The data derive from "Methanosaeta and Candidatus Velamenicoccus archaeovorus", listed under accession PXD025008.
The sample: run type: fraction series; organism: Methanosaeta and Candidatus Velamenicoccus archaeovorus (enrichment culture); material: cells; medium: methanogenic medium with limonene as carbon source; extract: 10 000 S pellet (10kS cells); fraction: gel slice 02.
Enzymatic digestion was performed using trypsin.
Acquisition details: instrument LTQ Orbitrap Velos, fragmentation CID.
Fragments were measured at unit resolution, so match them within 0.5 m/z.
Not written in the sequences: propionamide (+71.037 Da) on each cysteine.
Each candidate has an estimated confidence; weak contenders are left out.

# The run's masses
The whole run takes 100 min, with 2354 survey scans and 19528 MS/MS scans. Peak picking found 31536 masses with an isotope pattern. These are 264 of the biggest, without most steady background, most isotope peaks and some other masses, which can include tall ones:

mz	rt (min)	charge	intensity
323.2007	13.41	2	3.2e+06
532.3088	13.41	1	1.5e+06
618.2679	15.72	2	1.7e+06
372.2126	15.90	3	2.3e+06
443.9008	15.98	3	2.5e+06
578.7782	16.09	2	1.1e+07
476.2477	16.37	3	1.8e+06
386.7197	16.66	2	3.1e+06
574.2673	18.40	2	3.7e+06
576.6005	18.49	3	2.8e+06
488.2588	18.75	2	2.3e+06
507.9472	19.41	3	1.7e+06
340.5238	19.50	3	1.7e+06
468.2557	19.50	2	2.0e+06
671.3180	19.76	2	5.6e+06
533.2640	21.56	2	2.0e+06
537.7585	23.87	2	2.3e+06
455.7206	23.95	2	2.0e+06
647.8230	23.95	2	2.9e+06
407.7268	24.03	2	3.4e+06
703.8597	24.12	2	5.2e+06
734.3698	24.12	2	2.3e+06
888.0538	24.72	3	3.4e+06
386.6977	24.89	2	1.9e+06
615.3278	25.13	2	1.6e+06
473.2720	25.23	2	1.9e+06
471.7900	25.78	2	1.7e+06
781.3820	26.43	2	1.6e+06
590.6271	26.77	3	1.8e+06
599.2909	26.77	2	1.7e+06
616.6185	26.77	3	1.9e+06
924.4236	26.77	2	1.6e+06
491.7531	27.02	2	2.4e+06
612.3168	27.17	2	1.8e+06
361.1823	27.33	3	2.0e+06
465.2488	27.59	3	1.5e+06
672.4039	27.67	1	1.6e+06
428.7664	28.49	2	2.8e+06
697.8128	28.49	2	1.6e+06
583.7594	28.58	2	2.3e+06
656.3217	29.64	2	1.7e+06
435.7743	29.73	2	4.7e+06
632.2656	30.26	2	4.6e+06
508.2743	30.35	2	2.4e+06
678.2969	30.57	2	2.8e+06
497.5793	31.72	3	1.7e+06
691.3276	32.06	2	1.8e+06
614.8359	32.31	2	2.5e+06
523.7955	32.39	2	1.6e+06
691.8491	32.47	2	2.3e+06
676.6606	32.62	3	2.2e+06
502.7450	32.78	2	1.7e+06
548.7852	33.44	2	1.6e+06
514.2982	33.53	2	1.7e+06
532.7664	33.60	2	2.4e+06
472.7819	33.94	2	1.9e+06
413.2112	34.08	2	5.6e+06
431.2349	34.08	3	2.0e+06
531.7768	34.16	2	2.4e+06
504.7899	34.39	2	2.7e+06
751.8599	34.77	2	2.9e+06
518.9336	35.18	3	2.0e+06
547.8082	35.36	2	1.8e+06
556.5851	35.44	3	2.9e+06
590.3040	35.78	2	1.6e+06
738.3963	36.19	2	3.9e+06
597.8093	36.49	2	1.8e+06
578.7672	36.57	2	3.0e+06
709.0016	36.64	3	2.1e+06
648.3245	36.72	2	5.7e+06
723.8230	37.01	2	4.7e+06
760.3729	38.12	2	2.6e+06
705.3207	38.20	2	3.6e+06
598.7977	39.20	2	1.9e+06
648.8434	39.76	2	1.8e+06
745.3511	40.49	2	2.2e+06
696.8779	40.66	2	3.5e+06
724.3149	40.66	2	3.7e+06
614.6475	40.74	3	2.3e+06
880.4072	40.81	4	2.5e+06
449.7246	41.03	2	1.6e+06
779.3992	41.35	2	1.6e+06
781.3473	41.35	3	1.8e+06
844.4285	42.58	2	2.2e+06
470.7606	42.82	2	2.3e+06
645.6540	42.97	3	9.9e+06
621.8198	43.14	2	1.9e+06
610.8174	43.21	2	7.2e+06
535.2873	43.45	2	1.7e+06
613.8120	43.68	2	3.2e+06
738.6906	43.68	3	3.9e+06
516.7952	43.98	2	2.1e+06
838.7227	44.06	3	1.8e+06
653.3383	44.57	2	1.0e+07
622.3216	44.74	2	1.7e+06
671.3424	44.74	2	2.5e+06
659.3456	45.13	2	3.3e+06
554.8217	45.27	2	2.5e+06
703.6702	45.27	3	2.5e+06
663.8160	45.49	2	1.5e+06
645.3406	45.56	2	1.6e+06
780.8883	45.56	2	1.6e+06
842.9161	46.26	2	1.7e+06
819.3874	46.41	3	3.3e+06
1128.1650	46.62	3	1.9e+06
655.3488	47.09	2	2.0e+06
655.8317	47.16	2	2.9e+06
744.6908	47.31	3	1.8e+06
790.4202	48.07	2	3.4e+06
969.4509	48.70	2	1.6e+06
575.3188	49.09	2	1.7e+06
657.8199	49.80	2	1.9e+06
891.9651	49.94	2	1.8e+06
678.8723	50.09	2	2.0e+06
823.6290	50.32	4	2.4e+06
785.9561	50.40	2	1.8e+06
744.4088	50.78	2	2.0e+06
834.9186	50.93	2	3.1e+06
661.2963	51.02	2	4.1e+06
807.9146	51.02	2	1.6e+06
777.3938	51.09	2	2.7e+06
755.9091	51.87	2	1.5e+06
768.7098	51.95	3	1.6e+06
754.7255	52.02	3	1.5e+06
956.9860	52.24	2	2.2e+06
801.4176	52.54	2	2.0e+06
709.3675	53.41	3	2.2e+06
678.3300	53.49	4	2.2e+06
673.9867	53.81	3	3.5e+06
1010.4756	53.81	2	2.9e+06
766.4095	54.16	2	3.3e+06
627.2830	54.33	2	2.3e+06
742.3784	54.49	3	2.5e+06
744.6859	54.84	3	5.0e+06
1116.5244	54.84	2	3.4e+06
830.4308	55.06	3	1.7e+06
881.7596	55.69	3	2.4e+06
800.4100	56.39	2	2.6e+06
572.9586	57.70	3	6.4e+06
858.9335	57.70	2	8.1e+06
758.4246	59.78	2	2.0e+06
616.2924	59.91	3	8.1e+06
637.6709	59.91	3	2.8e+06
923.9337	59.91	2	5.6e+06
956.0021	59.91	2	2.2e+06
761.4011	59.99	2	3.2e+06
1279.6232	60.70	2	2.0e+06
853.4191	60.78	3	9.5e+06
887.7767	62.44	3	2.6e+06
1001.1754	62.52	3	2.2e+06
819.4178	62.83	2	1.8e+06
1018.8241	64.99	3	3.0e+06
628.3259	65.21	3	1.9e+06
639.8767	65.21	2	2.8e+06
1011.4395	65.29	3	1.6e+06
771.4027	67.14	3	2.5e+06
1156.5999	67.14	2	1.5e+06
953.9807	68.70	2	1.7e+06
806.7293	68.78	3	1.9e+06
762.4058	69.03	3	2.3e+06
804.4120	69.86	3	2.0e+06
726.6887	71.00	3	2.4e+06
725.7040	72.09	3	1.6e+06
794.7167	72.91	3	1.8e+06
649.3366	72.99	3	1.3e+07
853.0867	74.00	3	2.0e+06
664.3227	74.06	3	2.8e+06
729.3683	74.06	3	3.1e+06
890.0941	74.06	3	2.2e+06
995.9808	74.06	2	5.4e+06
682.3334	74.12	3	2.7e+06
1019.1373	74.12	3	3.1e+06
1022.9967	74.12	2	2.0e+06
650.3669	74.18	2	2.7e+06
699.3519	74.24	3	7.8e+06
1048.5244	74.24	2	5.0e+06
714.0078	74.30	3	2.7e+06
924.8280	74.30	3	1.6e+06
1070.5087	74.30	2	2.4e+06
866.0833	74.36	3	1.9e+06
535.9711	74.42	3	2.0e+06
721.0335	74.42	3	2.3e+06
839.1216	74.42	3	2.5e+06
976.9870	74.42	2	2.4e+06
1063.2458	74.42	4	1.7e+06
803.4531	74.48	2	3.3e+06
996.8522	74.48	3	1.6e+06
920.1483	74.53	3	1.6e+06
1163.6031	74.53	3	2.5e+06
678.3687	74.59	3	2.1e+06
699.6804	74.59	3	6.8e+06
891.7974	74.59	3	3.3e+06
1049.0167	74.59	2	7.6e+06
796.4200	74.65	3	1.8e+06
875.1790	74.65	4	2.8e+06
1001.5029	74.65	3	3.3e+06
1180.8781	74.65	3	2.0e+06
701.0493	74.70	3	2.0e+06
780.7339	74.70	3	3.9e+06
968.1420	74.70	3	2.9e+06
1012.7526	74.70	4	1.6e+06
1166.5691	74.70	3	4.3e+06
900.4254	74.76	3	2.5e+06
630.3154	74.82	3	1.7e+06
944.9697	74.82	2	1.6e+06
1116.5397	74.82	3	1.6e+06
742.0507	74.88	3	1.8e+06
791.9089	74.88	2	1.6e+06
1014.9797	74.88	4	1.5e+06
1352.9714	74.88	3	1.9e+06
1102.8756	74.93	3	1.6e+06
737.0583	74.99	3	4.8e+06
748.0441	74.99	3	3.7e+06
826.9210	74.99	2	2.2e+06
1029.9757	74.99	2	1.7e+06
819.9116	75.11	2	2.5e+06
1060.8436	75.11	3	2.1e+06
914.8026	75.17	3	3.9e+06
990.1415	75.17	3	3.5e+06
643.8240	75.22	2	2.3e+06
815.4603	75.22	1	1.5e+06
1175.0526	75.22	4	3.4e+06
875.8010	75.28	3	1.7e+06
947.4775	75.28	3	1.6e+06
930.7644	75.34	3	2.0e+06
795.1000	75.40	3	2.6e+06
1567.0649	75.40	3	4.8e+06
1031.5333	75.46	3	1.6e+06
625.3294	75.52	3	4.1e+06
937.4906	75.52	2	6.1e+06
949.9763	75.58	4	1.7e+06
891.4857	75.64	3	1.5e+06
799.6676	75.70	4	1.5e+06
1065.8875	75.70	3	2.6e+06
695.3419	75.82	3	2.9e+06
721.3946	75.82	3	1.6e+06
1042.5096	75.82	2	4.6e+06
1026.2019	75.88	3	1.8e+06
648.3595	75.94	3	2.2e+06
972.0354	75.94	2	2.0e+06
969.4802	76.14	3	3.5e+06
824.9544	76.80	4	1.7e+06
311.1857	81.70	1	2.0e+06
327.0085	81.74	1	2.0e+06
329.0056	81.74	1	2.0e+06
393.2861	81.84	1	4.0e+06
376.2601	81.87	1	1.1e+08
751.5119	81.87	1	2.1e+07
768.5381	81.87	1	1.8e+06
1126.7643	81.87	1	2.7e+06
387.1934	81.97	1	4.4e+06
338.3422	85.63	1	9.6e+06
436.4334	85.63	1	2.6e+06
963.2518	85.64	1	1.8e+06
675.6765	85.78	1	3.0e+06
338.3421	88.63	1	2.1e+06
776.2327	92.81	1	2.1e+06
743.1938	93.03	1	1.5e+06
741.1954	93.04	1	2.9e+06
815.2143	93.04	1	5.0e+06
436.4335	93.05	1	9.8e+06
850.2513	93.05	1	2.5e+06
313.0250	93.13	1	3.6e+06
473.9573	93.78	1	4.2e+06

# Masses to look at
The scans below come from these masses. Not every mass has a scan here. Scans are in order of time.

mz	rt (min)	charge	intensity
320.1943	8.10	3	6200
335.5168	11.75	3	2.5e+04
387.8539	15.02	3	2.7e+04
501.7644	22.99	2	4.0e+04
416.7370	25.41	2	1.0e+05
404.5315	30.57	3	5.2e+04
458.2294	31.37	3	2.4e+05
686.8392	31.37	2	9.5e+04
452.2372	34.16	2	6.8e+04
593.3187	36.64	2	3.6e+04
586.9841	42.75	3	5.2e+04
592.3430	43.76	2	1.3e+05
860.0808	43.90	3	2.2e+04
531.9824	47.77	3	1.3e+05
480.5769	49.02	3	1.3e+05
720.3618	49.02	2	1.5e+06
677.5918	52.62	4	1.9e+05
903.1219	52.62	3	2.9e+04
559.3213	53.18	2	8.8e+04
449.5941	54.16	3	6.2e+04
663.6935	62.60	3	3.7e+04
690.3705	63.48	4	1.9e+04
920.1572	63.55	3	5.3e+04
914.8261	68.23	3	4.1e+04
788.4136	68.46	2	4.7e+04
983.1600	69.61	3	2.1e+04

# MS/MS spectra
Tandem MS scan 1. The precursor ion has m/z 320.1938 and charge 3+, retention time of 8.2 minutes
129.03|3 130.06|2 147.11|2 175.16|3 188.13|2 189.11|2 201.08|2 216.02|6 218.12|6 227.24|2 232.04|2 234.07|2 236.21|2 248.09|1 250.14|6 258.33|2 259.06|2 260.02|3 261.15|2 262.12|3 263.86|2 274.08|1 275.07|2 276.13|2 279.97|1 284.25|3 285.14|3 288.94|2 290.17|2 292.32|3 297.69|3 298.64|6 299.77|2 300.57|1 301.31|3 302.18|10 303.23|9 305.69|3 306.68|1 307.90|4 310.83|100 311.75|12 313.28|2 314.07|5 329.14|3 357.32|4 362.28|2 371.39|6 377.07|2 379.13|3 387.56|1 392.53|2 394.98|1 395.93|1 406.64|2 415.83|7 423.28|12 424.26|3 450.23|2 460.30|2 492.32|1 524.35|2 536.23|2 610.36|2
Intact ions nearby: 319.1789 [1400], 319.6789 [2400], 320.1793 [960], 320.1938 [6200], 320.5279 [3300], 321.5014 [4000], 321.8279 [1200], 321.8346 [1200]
Best hit: RKVDIEAK (confidence 0.75)
Explained peaks: 147.11 [y1], 218.12 [y2], 460.30 [y4]

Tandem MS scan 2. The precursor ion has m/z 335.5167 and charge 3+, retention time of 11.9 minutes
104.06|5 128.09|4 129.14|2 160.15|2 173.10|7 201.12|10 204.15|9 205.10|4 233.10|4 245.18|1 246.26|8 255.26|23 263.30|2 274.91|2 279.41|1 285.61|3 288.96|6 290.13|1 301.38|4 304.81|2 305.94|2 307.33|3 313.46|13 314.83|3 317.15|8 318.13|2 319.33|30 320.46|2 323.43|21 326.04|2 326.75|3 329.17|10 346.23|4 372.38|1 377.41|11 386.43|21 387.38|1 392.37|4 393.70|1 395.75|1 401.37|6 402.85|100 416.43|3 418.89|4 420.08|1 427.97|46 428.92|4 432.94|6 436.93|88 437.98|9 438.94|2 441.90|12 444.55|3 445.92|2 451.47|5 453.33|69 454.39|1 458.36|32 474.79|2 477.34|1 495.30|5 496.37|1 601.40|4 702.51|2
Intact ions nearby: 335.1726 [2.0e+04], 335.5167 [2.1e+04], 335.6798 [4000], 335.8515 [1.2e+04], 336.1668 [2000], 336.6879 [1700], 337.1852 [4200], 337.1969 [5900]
Best hit: VTIDRTDGK (confidence 0.95)
Explained peaks: 173.10 [a2], 201.12 [b2], 204.15 [y2], 319.33 [y3], 346.23 [y6(2+)], 402.85 [y7(2+)], 453.33 [y8(2+)]

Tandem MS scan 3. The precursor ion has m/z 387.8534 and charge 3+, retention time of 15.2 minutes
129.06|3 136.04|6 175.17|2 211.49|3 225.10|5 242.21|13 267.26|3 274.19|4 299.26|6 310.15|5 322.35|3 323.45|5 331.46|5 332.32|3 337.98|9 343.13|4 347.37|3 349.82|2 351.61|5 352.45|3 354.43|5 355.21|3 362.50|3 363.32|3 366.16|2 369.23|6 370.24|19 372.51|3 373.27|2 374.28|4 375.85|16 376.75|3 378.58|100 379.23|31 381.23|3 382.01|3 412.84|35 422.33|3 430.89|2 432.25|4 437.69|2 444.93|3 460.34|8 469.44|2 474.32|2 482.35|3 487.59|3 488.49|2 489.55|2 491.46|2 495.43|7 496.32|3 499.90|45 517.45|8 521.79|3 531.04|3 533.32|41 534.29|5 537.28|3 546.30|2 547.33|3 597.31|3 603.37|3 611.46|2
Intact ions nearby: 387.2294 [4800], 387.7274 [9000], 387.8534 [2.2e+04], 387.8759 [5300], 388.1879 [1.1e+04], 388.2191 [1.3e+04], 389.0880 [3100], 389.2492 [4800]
Best hit: YCVQHGEVR (confidence 0.90)
Explained peaks: 175.17 [y1], 337.98 [b2], 412.84 [y7(2+)], 460.34 [y4], 499.90 [y8(2+)], 597.31 [y5]

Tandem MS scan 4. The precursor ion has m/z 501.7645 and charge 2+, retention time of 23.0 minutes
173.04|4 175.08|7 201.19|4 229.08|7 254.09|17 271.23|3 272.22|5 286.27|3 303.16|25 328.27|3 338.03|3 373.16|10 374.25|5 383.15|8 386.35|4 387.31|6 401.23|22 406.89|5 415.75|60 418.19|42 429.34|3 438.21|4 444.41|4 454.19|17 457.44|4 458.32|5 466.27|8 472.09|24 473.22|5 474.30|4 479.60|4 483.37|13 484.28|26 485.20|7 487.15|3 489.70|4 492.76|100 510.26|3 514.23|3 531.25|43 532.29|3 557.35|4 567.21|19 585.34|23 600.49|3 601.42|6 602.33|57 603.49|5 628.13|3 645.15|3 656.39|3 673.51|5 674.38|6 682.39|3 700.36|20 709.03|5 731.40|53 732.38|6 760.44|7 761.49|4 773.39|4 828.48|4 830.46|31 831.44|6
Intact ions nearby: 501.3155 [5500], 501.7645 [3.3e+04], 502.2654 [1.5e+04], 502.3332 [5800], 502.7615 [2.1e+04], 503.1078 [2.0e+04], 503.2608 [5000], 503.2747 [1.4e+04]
Best hit: ATVEALDQR (confidence 0.99)
Explained peaks: 173.04 [b2], 175.08 [y1], 254.09 [b3-H2O], 272.22 [b3], 303.16 [y2], 383.15 [b4-H2O], 401.23 [b4], 415.75 [y7(2+)], 418.19 [y3], 454.19 [b5-H2O], 492.76 [parent-H2O(2+)], 514.23 [y4-NH3], 531.25 [y4], 532.29 [y4+i], 557.35 [a6], 567.21 [b6-H2O], 585.34 [b6], 602.33 [y5], 603.49 [y5+i], 682.39 [b7-H2O], 700.36 [b7], 731.40 [y6], 732.38 [y6+i], 828.48 [b8], 830.46 [y7], 831.44 [y7+i]

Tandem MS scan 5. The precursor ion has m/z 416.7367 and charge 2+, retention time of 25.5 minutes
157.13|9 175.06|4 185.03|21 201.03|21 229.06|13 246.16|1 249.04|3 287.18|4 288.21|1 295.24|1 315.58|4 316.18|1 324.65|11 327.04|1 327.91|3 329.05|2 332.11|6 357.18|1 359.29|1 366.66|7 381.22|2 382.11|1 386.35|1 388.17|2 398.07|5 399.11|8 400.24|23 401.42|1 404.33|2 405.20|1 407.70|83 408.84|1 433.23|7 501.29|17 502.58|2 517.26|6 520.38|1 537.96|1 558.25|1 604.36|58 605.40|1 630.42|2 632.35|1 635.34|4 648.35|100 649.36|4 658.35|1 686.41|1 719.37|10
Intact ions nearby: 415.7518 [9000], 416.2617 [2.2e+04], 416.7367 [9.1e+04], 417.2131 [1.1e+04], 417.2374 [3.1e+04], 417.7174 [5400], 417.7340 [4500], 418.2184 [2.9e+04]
Best hit: IAFTPQR (confidence 0.98)
Explained peaks: 157.13 [a2 or y1-H2O], 175.06 [y1], 185.03 [b2], 324.65 [y5(2+)], 332.11 [b3], 400.24 [y3], 401.42 [y3+i], 407.70 [parent-H2O(2+)], 433.23 [b4], 501.29 [y4], 648.35 [y5], 649.36 [y5+i], 719.37 [y6]

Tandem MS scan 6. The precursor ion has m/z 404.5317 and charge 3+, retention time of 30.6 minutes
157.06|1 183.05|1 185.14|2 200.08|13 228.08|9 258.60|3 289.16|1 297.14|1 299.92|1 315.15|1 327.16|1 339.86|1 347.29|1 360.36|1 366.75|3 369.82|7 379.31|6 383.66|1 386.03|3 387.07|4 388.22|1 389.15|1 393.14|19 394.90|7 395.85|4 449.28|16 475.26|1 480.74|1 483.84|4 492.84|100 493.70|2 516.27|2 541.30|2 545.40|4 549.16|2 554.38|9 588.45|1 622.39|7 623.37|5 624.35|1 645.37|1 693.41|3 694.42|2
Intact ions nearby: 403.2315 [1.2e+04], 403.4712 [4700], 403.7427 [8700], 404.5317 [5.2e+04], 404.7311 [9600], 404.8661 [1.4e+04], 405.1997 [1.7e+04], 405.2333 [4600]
Best hit: NLSPFHPEDR (confidence 0.90)
Explained peaks: 200.08 [a2], 228.08 [b2], 258.60 [y4(2+)], 366.75 [y9(3+)], 449.28 [y7(2+)], 483.84 [y8-H2O(2+)], 492.84 [y8(2+)], 549.16 [y9(2+)]

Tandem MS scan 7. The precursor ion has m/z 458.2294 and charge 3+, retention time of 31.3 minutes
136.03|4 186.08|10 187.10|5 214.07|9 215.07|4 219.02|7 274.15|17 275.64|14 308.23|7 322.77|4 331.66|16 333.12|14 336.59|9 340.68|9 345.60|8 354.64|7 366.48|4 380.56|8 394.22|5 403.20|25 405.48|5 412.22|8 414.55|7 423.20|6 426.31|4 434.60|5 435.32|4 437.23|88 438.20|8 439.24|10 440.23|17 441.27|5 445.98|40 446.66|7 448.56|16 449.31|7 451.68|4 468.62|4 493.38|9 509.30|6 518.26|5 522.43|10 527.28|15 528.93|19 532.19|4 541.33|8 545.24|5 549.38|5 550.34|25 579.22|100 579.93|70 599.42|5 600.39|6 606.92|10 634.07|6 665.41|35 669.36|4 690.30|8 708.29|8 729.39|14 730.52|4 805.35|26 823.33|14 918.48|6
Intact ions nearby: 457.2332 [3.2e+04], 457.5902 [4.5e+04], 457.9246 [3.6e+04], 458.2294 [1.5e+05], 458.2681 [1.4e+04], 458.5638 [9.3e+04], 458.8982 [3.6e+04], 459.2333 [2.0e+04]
Best hit: EKGETYDIYVR (confidence 0.99)
Explained peaks: 136.03 [imm. Y], 274.15 [y2], 275.64 [y4(2+)], 333.12 [y5(2+)], 354.64 [b6(2+)], 403.20 [b7-H2O(2+)], 412.22 [b7(2+)], 437.23 [y3], 438.20 [y3+i], 468.62 [b8(2+)], 527.28 [b5-H2O], 541.33 [b9-H2O(2+)], 545.24 [b5], 550.34 [y4], 665.41 [y5], 690.30 [b6-H2O], 708.29 [b6], 805.35 [b7-H2O], 823.33 [b7]

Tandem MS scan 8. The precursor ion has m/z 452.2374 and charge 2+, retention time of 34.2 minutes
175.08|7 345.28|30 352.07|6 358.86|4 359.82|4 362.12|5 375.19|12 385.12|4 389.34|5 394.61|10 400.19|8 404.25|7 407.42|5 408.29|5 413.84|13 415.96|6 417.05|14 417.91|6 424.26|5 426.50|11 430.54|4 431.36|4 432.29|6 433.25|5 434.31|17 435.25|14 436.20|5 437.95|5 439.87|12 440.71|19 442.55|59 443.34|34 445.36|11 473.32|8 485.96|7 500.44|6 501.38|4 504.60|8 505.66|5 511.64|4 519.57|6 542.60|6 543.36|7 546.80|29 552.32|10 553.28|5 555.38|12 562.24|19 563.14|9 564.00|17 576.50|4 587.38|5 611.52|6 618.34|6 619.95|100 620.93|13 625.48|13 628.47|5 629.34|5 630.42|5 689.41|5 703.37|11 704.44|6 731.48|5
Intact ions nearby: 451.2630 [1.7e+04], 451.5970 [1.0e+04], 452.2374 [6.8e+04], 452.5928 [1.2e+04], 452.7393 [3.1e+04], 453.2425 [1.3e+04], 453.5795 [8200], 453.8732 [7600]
Best hit: DVHYLTR (confidence 0.85)
Explained peaks: 175.08 [y1], 345.28 [y5(2+)], 352.07 [b3], 389.34 [y3], 552.32 [y4], 553.28 [y4+i], 689.41 [y5]

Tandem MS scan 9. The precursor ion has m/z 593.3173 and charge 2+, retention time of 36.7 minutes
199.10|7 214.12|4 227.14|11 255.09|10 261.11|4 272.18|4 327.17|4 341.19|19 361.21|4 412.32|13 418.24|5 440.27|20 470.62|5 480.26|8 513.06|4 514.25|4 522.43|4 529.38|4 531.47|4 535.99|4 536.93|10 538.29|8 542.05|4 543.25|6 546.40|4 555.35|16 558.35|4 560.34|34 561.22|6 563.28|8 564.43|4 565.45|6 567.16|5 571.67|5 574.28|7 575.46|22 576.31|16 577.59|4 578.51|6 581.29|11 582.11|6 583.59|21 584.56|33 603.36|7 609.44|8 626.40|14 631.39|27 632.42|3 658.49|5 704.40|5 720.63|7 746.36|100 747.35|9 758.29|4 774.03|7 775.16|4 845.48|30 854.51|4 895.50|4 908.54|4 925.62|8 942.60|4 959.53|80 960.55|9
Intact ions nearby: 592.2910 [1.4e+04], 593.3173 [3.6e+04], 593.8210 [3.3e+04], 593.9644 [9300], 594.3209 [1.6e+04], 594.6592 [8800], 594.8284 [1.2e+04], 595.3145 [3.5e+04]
Best hit: ILNVDAPMANK (confidence 0.99)
Explained peaks: 227.14 [b2], 261.11 [y2], 341.19 [b3], 412.32 [a4], 440.27 [b4], 480.26 [y9(2+)], 536.93 [y10(2+)], 538.29 [b5-NH3], 555.35 [b5], 560.34 [y5], 561.22 [y5+i], 584.56 [parent-H2O(2+)], 609.44 [b6-NH3], 626.40 [b6], 631.39 [y6], 632.42 [y6+i], 746.36 [y7], 747.35 [y7+i], 845.48 [y8], 854.51 [b8], 908.54 [b9-NH3], 925.62 [b9], 959.53 [y9], 960.55 [y9+i]

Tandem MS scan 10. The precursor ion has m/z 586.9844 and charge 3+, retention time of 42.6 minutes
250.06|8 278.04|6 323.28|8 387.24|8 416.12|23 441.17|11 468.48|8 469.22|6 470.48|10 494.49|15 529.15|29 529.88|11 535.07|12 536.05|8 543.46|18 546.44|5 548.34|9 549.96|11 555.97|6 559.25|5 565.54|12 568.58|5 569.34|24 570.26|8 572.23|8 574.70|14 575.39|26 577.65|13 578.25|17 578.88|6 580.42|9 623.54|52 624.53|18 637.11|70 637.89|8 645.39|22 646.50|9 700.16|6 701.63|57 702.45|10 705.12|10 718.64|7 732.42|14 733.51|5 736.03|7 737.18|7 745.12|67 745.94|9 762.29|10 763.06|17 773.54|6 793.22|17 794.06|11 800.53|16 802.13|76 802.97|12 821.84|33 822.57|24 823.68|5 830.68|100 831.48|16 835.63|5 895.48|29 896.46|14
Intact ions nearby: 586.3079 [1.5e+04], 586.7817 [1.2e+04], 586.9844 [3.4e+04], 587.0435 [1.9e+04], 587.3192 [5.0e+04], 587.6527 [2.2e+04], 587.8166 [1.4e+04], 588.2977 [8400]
Best hit: VGNSELGDTIKPPIYR (confidence 0.99)
Explained peaks: 323.28 [y5(2+)], 469.22 [b5-H2O], 494.49 [y8(2+)], 548.34 [y4], 580.42 [y10(2+)], 637.11 [y11(2+)], 645.39 [y5], 646.50 [y5+i], 701.63 [y12(2+)], 736.03 [y13-H2O(2+)], 745.12 [y13(2+)], 773.54 [y6], 793.22 [b15(2+) or y14-H2O(2+)], 802.13 [y14(2+)], 830.68 [y15(2+)]

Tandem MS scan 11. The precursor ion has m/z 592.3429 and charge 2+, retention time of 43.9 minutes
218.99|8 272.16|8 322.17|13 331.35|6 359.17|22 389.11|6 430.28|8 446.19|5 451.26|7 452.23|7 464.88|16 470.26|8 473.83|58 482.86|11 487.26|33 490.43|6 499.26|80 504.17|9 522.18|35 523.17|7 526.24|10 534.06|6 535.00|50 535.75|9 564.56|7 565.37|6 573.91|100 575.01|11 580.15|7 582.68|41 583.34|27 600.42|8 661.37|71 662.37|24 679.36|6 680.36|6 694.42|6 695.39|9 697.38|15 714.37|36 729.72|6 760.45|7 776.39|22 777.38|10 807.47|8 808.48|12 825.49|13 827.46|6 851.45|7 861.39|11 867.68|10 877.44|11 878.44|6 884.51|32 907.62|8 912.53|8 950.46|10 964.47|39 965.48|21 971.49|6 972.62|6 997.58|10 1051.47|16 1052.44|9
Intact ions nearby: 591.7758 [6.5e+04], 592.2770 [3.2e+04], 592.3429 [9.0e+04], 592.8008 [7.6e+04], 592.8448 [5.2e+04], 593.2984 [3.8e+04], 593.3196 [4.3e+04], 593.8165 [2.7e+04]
Best hit: SVIGINIGASPR (confidence 0.99)
Explained peaks: 359.17 [y3], 430.28 [y4], 470.26 [b5], 487.26 [y5], 499.26 [y10(2+)], 600.42 [y6], 679.36 [b7-H2O], 697.38 [b7], 714.37 [y7], 807.47 [b9-H2O], 808.48 [b9-NH3], 825.49 [b9], 827.46 [y8], 884.51 [y9], 912.53 [b10], 997.58 [y10]

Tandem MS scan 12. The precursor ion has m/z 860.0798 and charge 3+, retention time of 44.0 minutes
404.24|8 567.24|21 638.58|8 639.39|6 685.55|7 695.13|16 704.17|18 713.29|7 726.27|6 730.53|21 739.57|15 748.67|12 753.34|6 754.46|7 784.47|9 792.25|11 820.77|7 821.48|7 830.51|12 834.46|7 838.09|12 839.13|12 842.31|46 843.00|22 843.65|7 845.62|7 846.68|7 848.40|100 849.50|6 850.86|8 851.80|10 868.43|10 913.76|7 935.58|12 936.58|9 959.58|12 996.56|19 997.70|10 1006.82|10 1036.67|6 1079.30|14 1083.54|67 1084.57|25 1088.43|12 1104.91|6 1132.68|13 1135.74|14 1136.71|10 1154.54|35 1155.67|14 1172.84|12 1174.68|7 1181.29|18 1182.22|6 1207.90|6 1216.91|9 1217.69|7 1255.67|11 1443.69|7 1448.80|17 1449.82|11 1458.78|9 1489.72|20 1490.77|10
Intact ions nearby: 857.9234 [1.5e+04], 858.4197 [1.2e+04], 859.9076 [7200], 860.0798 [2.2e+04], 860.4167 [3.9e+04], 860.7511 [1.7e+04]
Best hit: LKETGGVSYTVSTTASQDDAYWAK (confidence 0.99)
Explained peaks: 404.24 [y3], 567.24 [y4], 685.55 [b7], 704.17 [b14-H2O(2+)], 739.57 [b15-H2O(2+)], 748.67 [b15(2+)], 753.34 [y6], 754.46 [b8-H2O], 792.25 [b16(2+)], 868.43 [y7], 913.76 [b18(2+)], 935.58 [b9], 936.58 [b9+i], 996.56 [y8], 997.70 [y8+i], 1006.82 [b20(2+)], 1036.67 [b10], 1079.30 [b21-H2O(2+)], 1083.54 [y9], 1084.57 [y9+i], 1088.43 [b21(2+)], 1135.74 [b11], 1136.71 [b11+i], 1154.54 [y10], 1155.67 [y10+i], 1181.29 [b22(2+)], 1216.91 [b23(2+)], 1255.67 [y11], 1443.69 [y13]

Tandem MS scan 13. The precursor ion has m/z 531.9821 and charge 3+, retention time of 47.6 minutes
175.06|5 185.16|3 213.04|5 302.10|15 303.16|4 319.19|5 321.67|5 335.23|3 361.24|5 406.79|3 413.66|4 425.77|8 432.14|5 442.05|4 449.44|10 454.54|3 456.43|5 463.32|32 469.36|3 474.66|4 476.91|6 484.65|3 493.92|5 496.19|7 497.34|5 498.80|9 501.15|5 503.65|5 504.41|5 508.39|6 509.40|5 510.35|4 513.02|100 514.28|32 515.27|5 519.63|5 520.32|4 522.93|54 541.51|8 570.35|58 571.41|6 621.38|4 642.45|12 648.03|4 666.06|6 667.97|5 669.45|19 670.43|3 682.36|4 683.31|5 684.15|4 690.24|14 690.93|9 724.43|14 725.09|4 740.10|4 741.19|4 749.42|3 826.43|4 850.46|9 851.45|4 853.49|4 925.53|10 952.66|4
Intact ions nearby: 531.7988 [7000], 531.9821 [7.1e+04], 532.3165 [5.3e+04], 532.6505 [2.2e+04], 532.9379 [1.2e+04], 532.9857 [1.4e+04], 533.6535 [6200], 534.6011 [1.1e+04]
Best hit: ARQEIIDVVGGPVLK (confidence 0.99)
Explained peaks: 335.23 [y7(2+)], 456.43 [y4], 463.32 [b8(2+)], 498.80 [y10(2+)], 513.02 [b9(2+)], 570.35 [y6], 571.41 [y6+i], 667.97 [b13(2+)], 669.45 [y7], 670.43 [y7+i], 724.43 [b14(2+)], 826.43 [b7], 925.53 [b8]

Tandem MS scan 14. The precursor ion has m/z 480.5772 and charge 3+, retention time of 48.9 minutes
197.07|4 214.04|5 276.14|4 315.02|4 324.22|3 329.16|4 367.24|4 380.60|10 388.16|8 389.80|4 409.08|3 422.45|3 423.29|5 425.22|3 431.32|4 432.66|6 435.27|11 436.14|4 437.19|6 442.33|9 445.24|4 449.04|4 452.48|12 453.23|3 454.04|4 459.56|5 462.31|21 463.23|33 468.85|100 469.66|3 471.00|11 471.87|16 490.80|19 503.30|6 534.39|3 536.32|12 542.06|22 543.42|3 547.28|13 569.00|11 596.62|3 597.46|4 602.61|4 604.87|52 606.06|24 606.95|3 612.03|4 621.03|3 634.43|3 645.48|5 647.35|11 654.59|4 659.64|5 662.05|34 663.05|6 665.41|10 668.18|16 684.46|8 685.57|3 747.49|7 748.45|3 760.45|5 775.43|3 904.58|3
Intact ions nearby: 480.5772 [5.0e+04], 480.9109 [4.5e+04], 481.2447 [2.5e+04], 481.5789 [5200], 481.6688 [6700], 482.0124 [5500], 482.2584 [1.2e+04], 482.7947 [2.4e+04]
Best hit: VNDLGYLETPYR (confidence 0.99)
Explained peaks: 214.04 [b2], 329.16 [b3], 388.16 [b7(2+)], 389.80 [y6(2+)], 425.22 [b4-NH3], 435.27 [y3], 436.14 [y3+i], 442.33 [b4], 462.31 [y7-H2O(2+)], 490.80 [y8-H2O(2+)], 536.32 [y4], 547.28 [y9-H2O(2+)], 604.87 [y10-H2O(2+)], 647.35 [y5-H2O], 662.05 [y11-H2O(2+) or b6], 665.41 [y5], 775.43 [b7], 904.58 [b8]

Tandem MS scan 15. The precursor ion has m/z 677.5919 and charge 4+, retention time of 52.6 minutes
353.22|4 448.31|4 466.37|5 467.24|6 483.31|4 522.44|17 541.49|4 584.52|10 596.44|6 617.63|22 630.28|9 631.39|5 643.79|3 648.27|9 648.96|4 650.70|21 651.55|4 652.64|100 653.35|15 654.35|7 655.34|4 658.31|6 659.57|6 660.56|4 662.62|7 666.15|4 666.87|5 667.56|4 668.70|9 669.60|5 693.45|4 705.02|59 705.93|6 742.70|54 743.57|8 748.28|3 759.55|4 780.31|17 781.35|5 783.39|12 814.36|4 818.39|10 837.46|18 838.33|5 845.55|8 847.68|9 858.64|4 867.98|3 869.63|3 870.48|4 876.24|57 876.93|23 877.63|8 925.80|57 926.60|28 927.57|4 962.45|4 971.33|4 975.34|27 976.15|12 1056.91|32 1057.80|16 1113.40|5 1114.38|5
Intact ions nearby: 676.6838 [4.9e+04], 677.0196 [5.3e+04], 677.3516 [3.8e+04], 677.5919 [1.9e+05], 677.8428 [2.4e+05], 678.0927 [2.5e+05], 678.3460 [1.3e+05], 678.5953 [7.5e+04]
Best hit: TPGNLIYVVGETRPELGGSHYYER (confidence 0.99)
Explained peaks: 353.22 [b4-NH3], 467.24 [y3], 483.31 [b5], 522.44 [y13(3+)], 584.52 [y15(3+)], 596.44 [b6], 617.63 [y16(3+)], 630.28 [y4], 650.70 [y17(3+)], 705.02 [y18(3+)], 742.70 [y19(3+)], 759.55 [b7], 780.31 [y20(3+)], 818.39 [y21(3+)], 837.46 [y22(3+) or y6-NH3], 847.68 [y14(2+)], 858.64 [b8], 870.48 [b16(2+)], 876.24 [y15(2+)], 925.80 [y16(2+)], 975.34 [y17(2+)], 1056.91 [y18(2+)]

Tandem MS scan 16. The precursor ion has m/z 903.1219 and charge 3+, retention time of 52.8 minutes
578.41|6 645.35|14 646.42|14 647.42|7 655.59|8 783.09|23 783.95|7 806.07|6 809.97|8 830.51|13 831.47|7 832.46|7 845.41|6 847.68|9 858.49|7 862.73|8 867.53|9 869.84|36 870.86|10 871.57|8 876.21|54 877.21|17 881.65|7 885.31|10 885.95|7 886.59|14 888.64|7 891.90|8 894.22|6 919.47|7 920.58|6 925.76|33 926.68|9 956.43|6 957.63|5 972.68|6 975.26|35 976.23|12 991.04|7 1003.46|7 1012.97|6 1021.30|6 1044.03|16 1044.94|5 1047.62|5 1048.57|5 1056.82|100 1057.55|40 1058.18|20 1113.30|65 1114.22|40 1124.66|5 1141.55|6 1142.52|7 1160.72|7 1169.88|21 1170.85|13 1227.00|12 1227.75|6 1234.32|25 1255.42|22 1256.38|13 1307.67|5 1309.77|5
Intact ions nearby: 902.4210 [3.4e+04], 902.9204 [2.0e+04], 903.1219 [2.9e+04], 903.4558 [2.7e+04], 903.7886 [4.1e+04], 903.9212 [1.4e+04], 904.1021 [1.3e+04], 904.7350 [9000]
The same neutral mass as scan 15, at another charge and at about the same time. The peaks in common include scan 15's b8, y14(2+), y15(2+), y16(2+), y17(2+) and y18(2+).
Best hit: TPGNLIYVVGETRPELGGSHYYER (confidence 0.99)
Explained peaks: 783.09 [y13(2+)], 830.51 [a8], 847.68 [y14(2+)], 858.49 [b8], 876.21 [y15(2+)], 925.76 [y16(2+)], 975.26 [y17(2+)], 1056.82 [y18(2+)], 1113.30 [y19(2+)], 1169.88 [y20(2+)], 1227.00 [y21(2+)], 1255.42 [y22(2+)], 1307.67 [y11]

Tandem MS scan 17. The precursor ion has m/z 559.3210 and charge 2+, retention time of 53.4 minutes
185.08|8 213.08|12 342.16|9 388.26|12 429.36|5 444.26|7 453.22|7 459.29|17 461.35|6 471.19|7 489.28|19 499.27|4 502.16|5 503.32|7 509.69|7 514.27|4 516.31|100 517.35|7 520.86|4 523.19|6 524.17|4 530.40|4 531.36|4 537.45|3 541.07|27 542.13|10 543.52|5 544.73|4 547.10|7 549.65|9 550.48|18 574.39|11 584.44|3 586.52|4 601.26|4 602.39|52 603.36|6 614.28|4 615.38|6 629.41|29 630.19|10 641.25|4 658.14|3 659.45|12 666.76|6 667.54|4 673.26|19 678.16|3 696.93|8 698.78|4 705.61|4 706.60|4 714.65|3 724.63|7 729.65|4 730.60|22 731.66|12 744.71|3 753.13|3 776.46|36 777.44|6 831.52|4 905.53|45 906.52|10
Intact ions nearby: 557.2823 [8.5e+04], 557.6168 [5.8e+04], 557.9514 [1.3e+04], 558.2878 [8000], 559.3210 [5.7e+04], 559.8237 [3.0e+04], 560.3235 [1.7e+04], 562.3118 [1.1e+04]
Best hit: VLEFLGANVR (confidence 0.99)
Explained peaks: 213.08 [b2], 342.16 [b3], 388.26 [y3], 453.22 [y8(2+)], 459.29 [y4], 461.35 [a4], 471.19 [b4-H2O], 489.28 [b4], 499.27 [y5-NH3], 516.31 [y5], 517.35 [y5+i], 550.48 [parent-H2O(2+)], 574.39 [a5], 584.44 [b5-H2O], 602.39 [b5], 603.36 [b5+i], 629.41 [y6], 659.45 [b6], 776.46 [y7], 777.44 [y7+i], 905.53 [y8], 906.52 [y8+i]

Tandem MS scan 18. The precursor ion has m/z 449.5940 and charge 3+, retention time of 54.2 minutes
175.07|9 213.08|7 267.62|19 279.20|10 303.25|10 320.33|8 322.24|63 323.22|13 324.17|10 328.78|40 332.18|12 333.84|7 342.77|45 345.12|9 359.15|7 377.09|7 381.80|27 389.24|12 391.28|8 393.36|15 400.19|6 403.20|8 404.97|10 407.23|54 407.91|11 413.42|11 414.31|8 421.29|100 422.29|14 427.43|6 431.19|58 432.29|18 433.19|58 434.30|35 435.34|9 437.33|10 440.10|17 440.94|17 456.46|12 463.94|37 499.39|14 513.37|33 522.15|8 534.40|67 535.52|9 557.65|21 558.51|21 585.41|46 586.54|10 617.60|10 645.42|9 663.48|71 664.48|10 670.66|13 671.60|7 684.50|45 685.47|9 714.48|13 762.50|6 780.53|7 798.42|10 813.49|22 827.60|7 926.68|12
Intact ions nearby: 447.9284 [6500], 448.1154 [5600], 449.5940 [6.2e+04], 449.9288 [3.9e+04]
Best hit: IKDEVVELVFR (confidence 0.99)
Explained peaks: 175.07 [y1], 322.24 [y2], 332.18 [y5(2+)], 333.84 [b6-H2O(2+)], 342.77 [b6(2+)], 381.80 [y6(2+)], 407.23 [b7(2+)], 421.29 [y3], 422.29 [y3+i], 431.19 [y7(2+)], 463.94 [b8(2+)], 513.37 [b9(2+)], 534.40 [y4], 535.52 [y4+i], 585.41 [b5], 586.54 [b5+i], 617.60 [y10(2+)], 645.42 [y5-H2O], 663.48 [y5], 664.48 [y5+i], 684.50 [b6], 685.47 [b6+i], 762.50 [y6], 813.49 [b7], 926.68 [b8]

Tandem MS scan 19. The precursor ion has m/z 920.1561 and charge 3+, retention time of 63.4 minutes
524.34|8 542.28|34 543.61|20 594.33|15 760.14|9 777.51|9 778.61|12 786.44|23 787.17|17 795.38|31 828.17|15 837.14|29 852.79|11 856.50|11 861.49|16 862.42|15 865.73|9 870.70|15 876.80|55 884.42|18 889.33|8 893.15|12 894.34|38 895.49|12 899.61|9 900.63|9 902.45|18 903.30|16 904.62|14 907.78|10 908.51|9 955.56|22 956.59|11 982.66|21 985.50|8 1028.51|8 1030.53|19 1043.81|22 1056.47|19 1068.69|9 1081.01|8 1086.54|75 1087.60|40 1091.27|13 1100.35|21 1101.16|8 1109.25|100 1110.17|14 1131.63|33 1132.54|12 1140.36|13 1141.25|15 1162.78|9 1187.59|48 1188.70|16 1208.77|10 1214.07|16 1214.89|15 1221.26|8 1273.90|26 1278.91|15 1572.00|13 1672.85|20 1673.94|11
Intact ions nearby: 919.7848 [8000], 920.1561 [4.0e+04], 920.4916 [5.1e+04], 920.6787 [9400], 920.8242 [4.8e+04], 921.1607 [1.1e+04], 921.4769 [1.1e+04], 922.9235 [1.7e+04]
Best hit: IVTEVPGVVSVTYNITPKPPSTM[Oxidation]EAI (confidence 0.90)
Explained peaks: 524.34 [b5-H2O], 542.28 [b5], 594.33 [y11(2+)], 777.51 [b15-H2O(2+) or b8-H2O], 786.44 [b15(2+)], 795.38 [b8], 828.17 [b16-H2O(2+)], 837.14 [b16(2+)], 861.49 [y8], 889.33 [y16(2+)], 894.34 [b9], 895.49 [b9+i], 982.66 [y18(2+)], 1086.54 [y10], 1087.60 [y10+i], 1109.25 [y21(2+)], 1131.63 [b22-H2O(2+)], 1187.59 [y11], 1188.70 [y11+i], 1214.07 [b23(2+) or y23-H2O(2+)], 1273.90 [y24(2+)], 1278.91 [b24(2+)], 1672.85 [b16], 1673.94 [b16+i]

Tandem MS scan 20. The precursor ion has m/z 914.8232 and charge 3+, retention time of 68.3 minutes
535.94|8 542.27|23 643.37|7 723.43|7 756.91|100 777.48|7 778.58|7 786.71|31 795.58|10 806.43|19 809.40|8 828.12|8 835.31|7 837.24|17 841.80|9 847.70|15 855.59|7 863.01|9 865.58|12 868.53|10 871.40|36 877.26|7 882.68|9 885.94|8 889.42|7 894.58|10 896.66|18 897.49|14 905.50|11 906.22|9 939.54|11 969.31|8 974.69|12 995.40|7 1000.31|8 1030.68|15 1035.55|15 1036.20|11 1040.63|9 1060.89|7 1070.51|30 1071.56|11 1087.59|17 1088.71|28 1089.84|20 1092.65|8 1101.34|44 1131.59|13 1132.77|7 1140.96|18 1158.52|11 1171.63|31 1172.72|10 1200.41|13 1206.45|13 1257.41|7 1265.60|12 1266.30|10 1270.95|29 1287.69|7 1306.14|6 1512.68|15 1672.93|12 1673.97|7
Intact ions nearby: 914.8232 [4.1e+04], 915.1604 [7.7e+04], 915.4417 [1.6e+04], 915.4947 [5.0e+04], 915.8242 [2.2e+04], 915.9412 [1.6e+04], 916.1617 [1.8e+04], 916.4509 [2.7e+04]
Against scan 19, this peptide measures about 16.00 Da lighter. Recurring here: that scan's b5, b8, b9, b15(2+), b16 and b16(2+). Moved by the same mass, divided by the ion's charge: scan 19's b24(2+) to 1270.95, y10 to 1070.51, y11 to 1171.63, y18(2+) to 974.69, y21(2+) to 1101.34.
Best hit: IVTEVPGVVSVTYNITPKPPSTMEAI (confidence 0.90)
Explained peaks: 535.94 [y10(2+)], 542.27 [b5], 786.71 [b15(2+)], 795.58 [b8], 828.12 [b16-H2O(2+)], 837.24 [b16(2+)], 885.94 [b17(2+)], 894.58 [b9], 974.69 [y18(2+)], 1070.51 [y10], 1071.56 [y10+i], 1101.34 [y21(2+)], 1131.59 [b22-H2O(2+)], 1140.96 [b22(2+)], 1171.63 [y11], 1172.72 [y11+i], 1265.60 [y24(2+)], 1270.95 [b24(2+)], 1672.93 [b16], 1673.97 [b16+i]

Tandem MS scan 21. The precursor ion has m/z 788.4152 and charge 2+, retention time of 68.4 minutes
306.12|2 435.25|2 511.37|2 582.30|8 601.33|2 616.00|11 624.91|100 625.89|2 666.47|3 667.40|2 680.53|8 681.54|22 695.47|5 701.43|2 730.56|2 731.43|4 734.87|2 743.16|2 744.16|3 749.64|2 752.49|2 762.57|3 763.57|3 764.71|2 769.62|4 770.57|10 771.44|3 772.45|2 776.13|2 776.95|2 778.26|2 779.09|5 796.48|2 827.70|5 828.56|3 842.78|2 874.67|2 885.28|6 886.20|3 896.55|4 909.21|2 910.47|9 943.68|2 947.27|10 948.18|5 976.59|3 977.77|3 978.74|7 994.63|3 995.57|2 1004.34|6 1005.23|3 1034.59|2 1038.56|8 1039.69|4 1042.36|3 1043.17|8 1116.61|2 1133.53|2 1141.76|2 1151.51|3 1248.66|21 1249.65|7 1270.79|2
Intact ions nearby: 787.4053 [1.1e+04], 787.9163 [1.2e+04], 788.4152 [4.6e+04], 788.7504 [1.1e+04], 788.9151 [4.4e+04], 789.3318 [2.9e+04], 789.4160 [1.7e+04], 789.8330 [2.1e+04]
Best hit: VDIPLQNTIFEMR (confidence 0.99)
Explained peaks: 306.12 [y2], 435.25 [y3], 582.30 [y4], 616.00 [y10-H2O(2+)], 624.91 [y10(2+)], 666.47 [b6], 681.54 [y11(2+)], 695.47 [y5], 752.49 [a7], 762.57 [b7-H2O], 796.48 [y6], 910.47 [y7], 976.59 [b9-H2O], 994.63 [b9], 995.57 [b9+i], 1038.56 [y8], 1039.69 [y8+i], 1248.66 [y10], 1249.65 [y10+i]

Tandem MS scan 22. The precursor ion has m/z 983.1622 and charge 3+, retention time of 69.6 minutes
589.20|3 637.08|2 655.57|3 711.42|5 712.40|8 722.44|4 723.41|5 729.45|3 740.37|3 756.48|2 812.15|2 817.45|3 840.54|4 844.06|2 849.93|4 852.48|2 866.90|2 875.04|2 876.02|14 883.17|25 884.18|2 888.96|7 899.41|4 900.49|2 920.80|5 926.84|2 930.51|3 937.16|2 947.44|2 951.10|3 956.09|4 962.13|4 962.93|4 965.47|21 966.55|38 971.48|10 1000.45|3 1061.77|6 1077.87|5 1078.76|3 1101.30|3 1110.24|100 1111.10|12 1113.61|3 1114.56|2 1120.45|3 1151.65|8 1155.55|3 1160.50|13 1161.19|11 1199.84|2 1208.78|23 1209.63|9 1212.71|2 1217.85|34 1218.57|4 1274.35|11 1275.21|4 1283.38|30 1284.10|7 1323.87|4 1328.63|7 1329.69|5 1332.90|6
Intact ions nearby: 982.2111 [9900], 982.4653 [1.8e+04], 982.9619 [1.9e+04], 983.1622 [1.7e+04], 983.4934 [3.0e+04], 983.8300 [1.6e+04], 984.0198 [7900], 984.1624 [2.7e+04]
Best hit: GIIVMNTPGGNTISTAEHTMSLIM[Oxidation]SLSR (confidence 0.85)
Explained peaks: 712.40 [b7-NH3], 722.44 [y6], 729.45 [b7], 817.45 [y7-H2O], 840.54 [y15(2+)], 1110.24 [y21(2+)], 1113.61 [b22(2+)], 1155.55 [b12], 1160.50 [y22(2+)], 1208.78 [y23-H2O(2+)], 1217.85 [y23(2+)], 1274.35 [y24-H2O(2+)], 1283.38 [y24(2+)]

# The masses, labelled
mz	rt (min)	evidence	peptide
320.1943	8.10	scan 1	RKVDIEAK (uncertain)
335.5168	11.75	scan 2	VTIDRTDGK
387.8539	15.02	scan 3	YCVQHGEVR
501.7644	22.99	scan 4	ATVEALDQR
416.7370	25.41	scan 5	IAFTPQR
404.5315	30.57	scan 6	NLSPFHPEDR
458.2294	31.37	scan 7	EKGETYDIYVR
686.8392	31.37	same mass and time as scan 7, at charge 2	EKGETYDIYVR
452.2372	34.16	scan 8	DVHYLTR
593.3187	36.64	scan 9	ILNVDAPMANK
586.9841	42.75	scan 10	VGNSELGDTIKPPIYR
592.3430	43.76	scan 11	SVIGINIGASPR
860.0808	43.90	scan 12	LKETGGVSYTVSTTASQDDAYWAK
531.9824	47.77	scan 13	ARQEIIDVVGGPVLK
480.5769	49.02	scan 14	VNDLGYLETPYR
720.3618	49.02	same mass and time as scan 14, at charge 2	VNDLGYLETPYR
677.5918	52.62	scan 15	TPGNLIYVVGETRPELGGSHYYER
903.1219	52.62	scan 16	TPGNLIYVVGETRPELGGSHYYER
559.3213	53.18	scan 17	VLEFLGANVR
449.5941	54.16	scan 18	IKDEVVELVFR
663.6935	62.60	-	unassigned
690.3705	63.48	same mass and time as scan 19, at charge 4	IVTEVPGVVSVTYNITPKPPSTM[Oxidation]EAI
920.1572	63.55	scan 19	IVTEVPGVVSVTYNITPKPPSTM[Oxidation]EAI
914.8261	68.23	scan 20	IVTEVPGVVSVTYNITPKPPSTMEAI
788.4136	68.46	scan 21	VDIPLQNTIFEMR
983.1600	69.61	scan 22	GIIVMNTPGGNTISTAEHTMSLIM[Oxidation]SLSR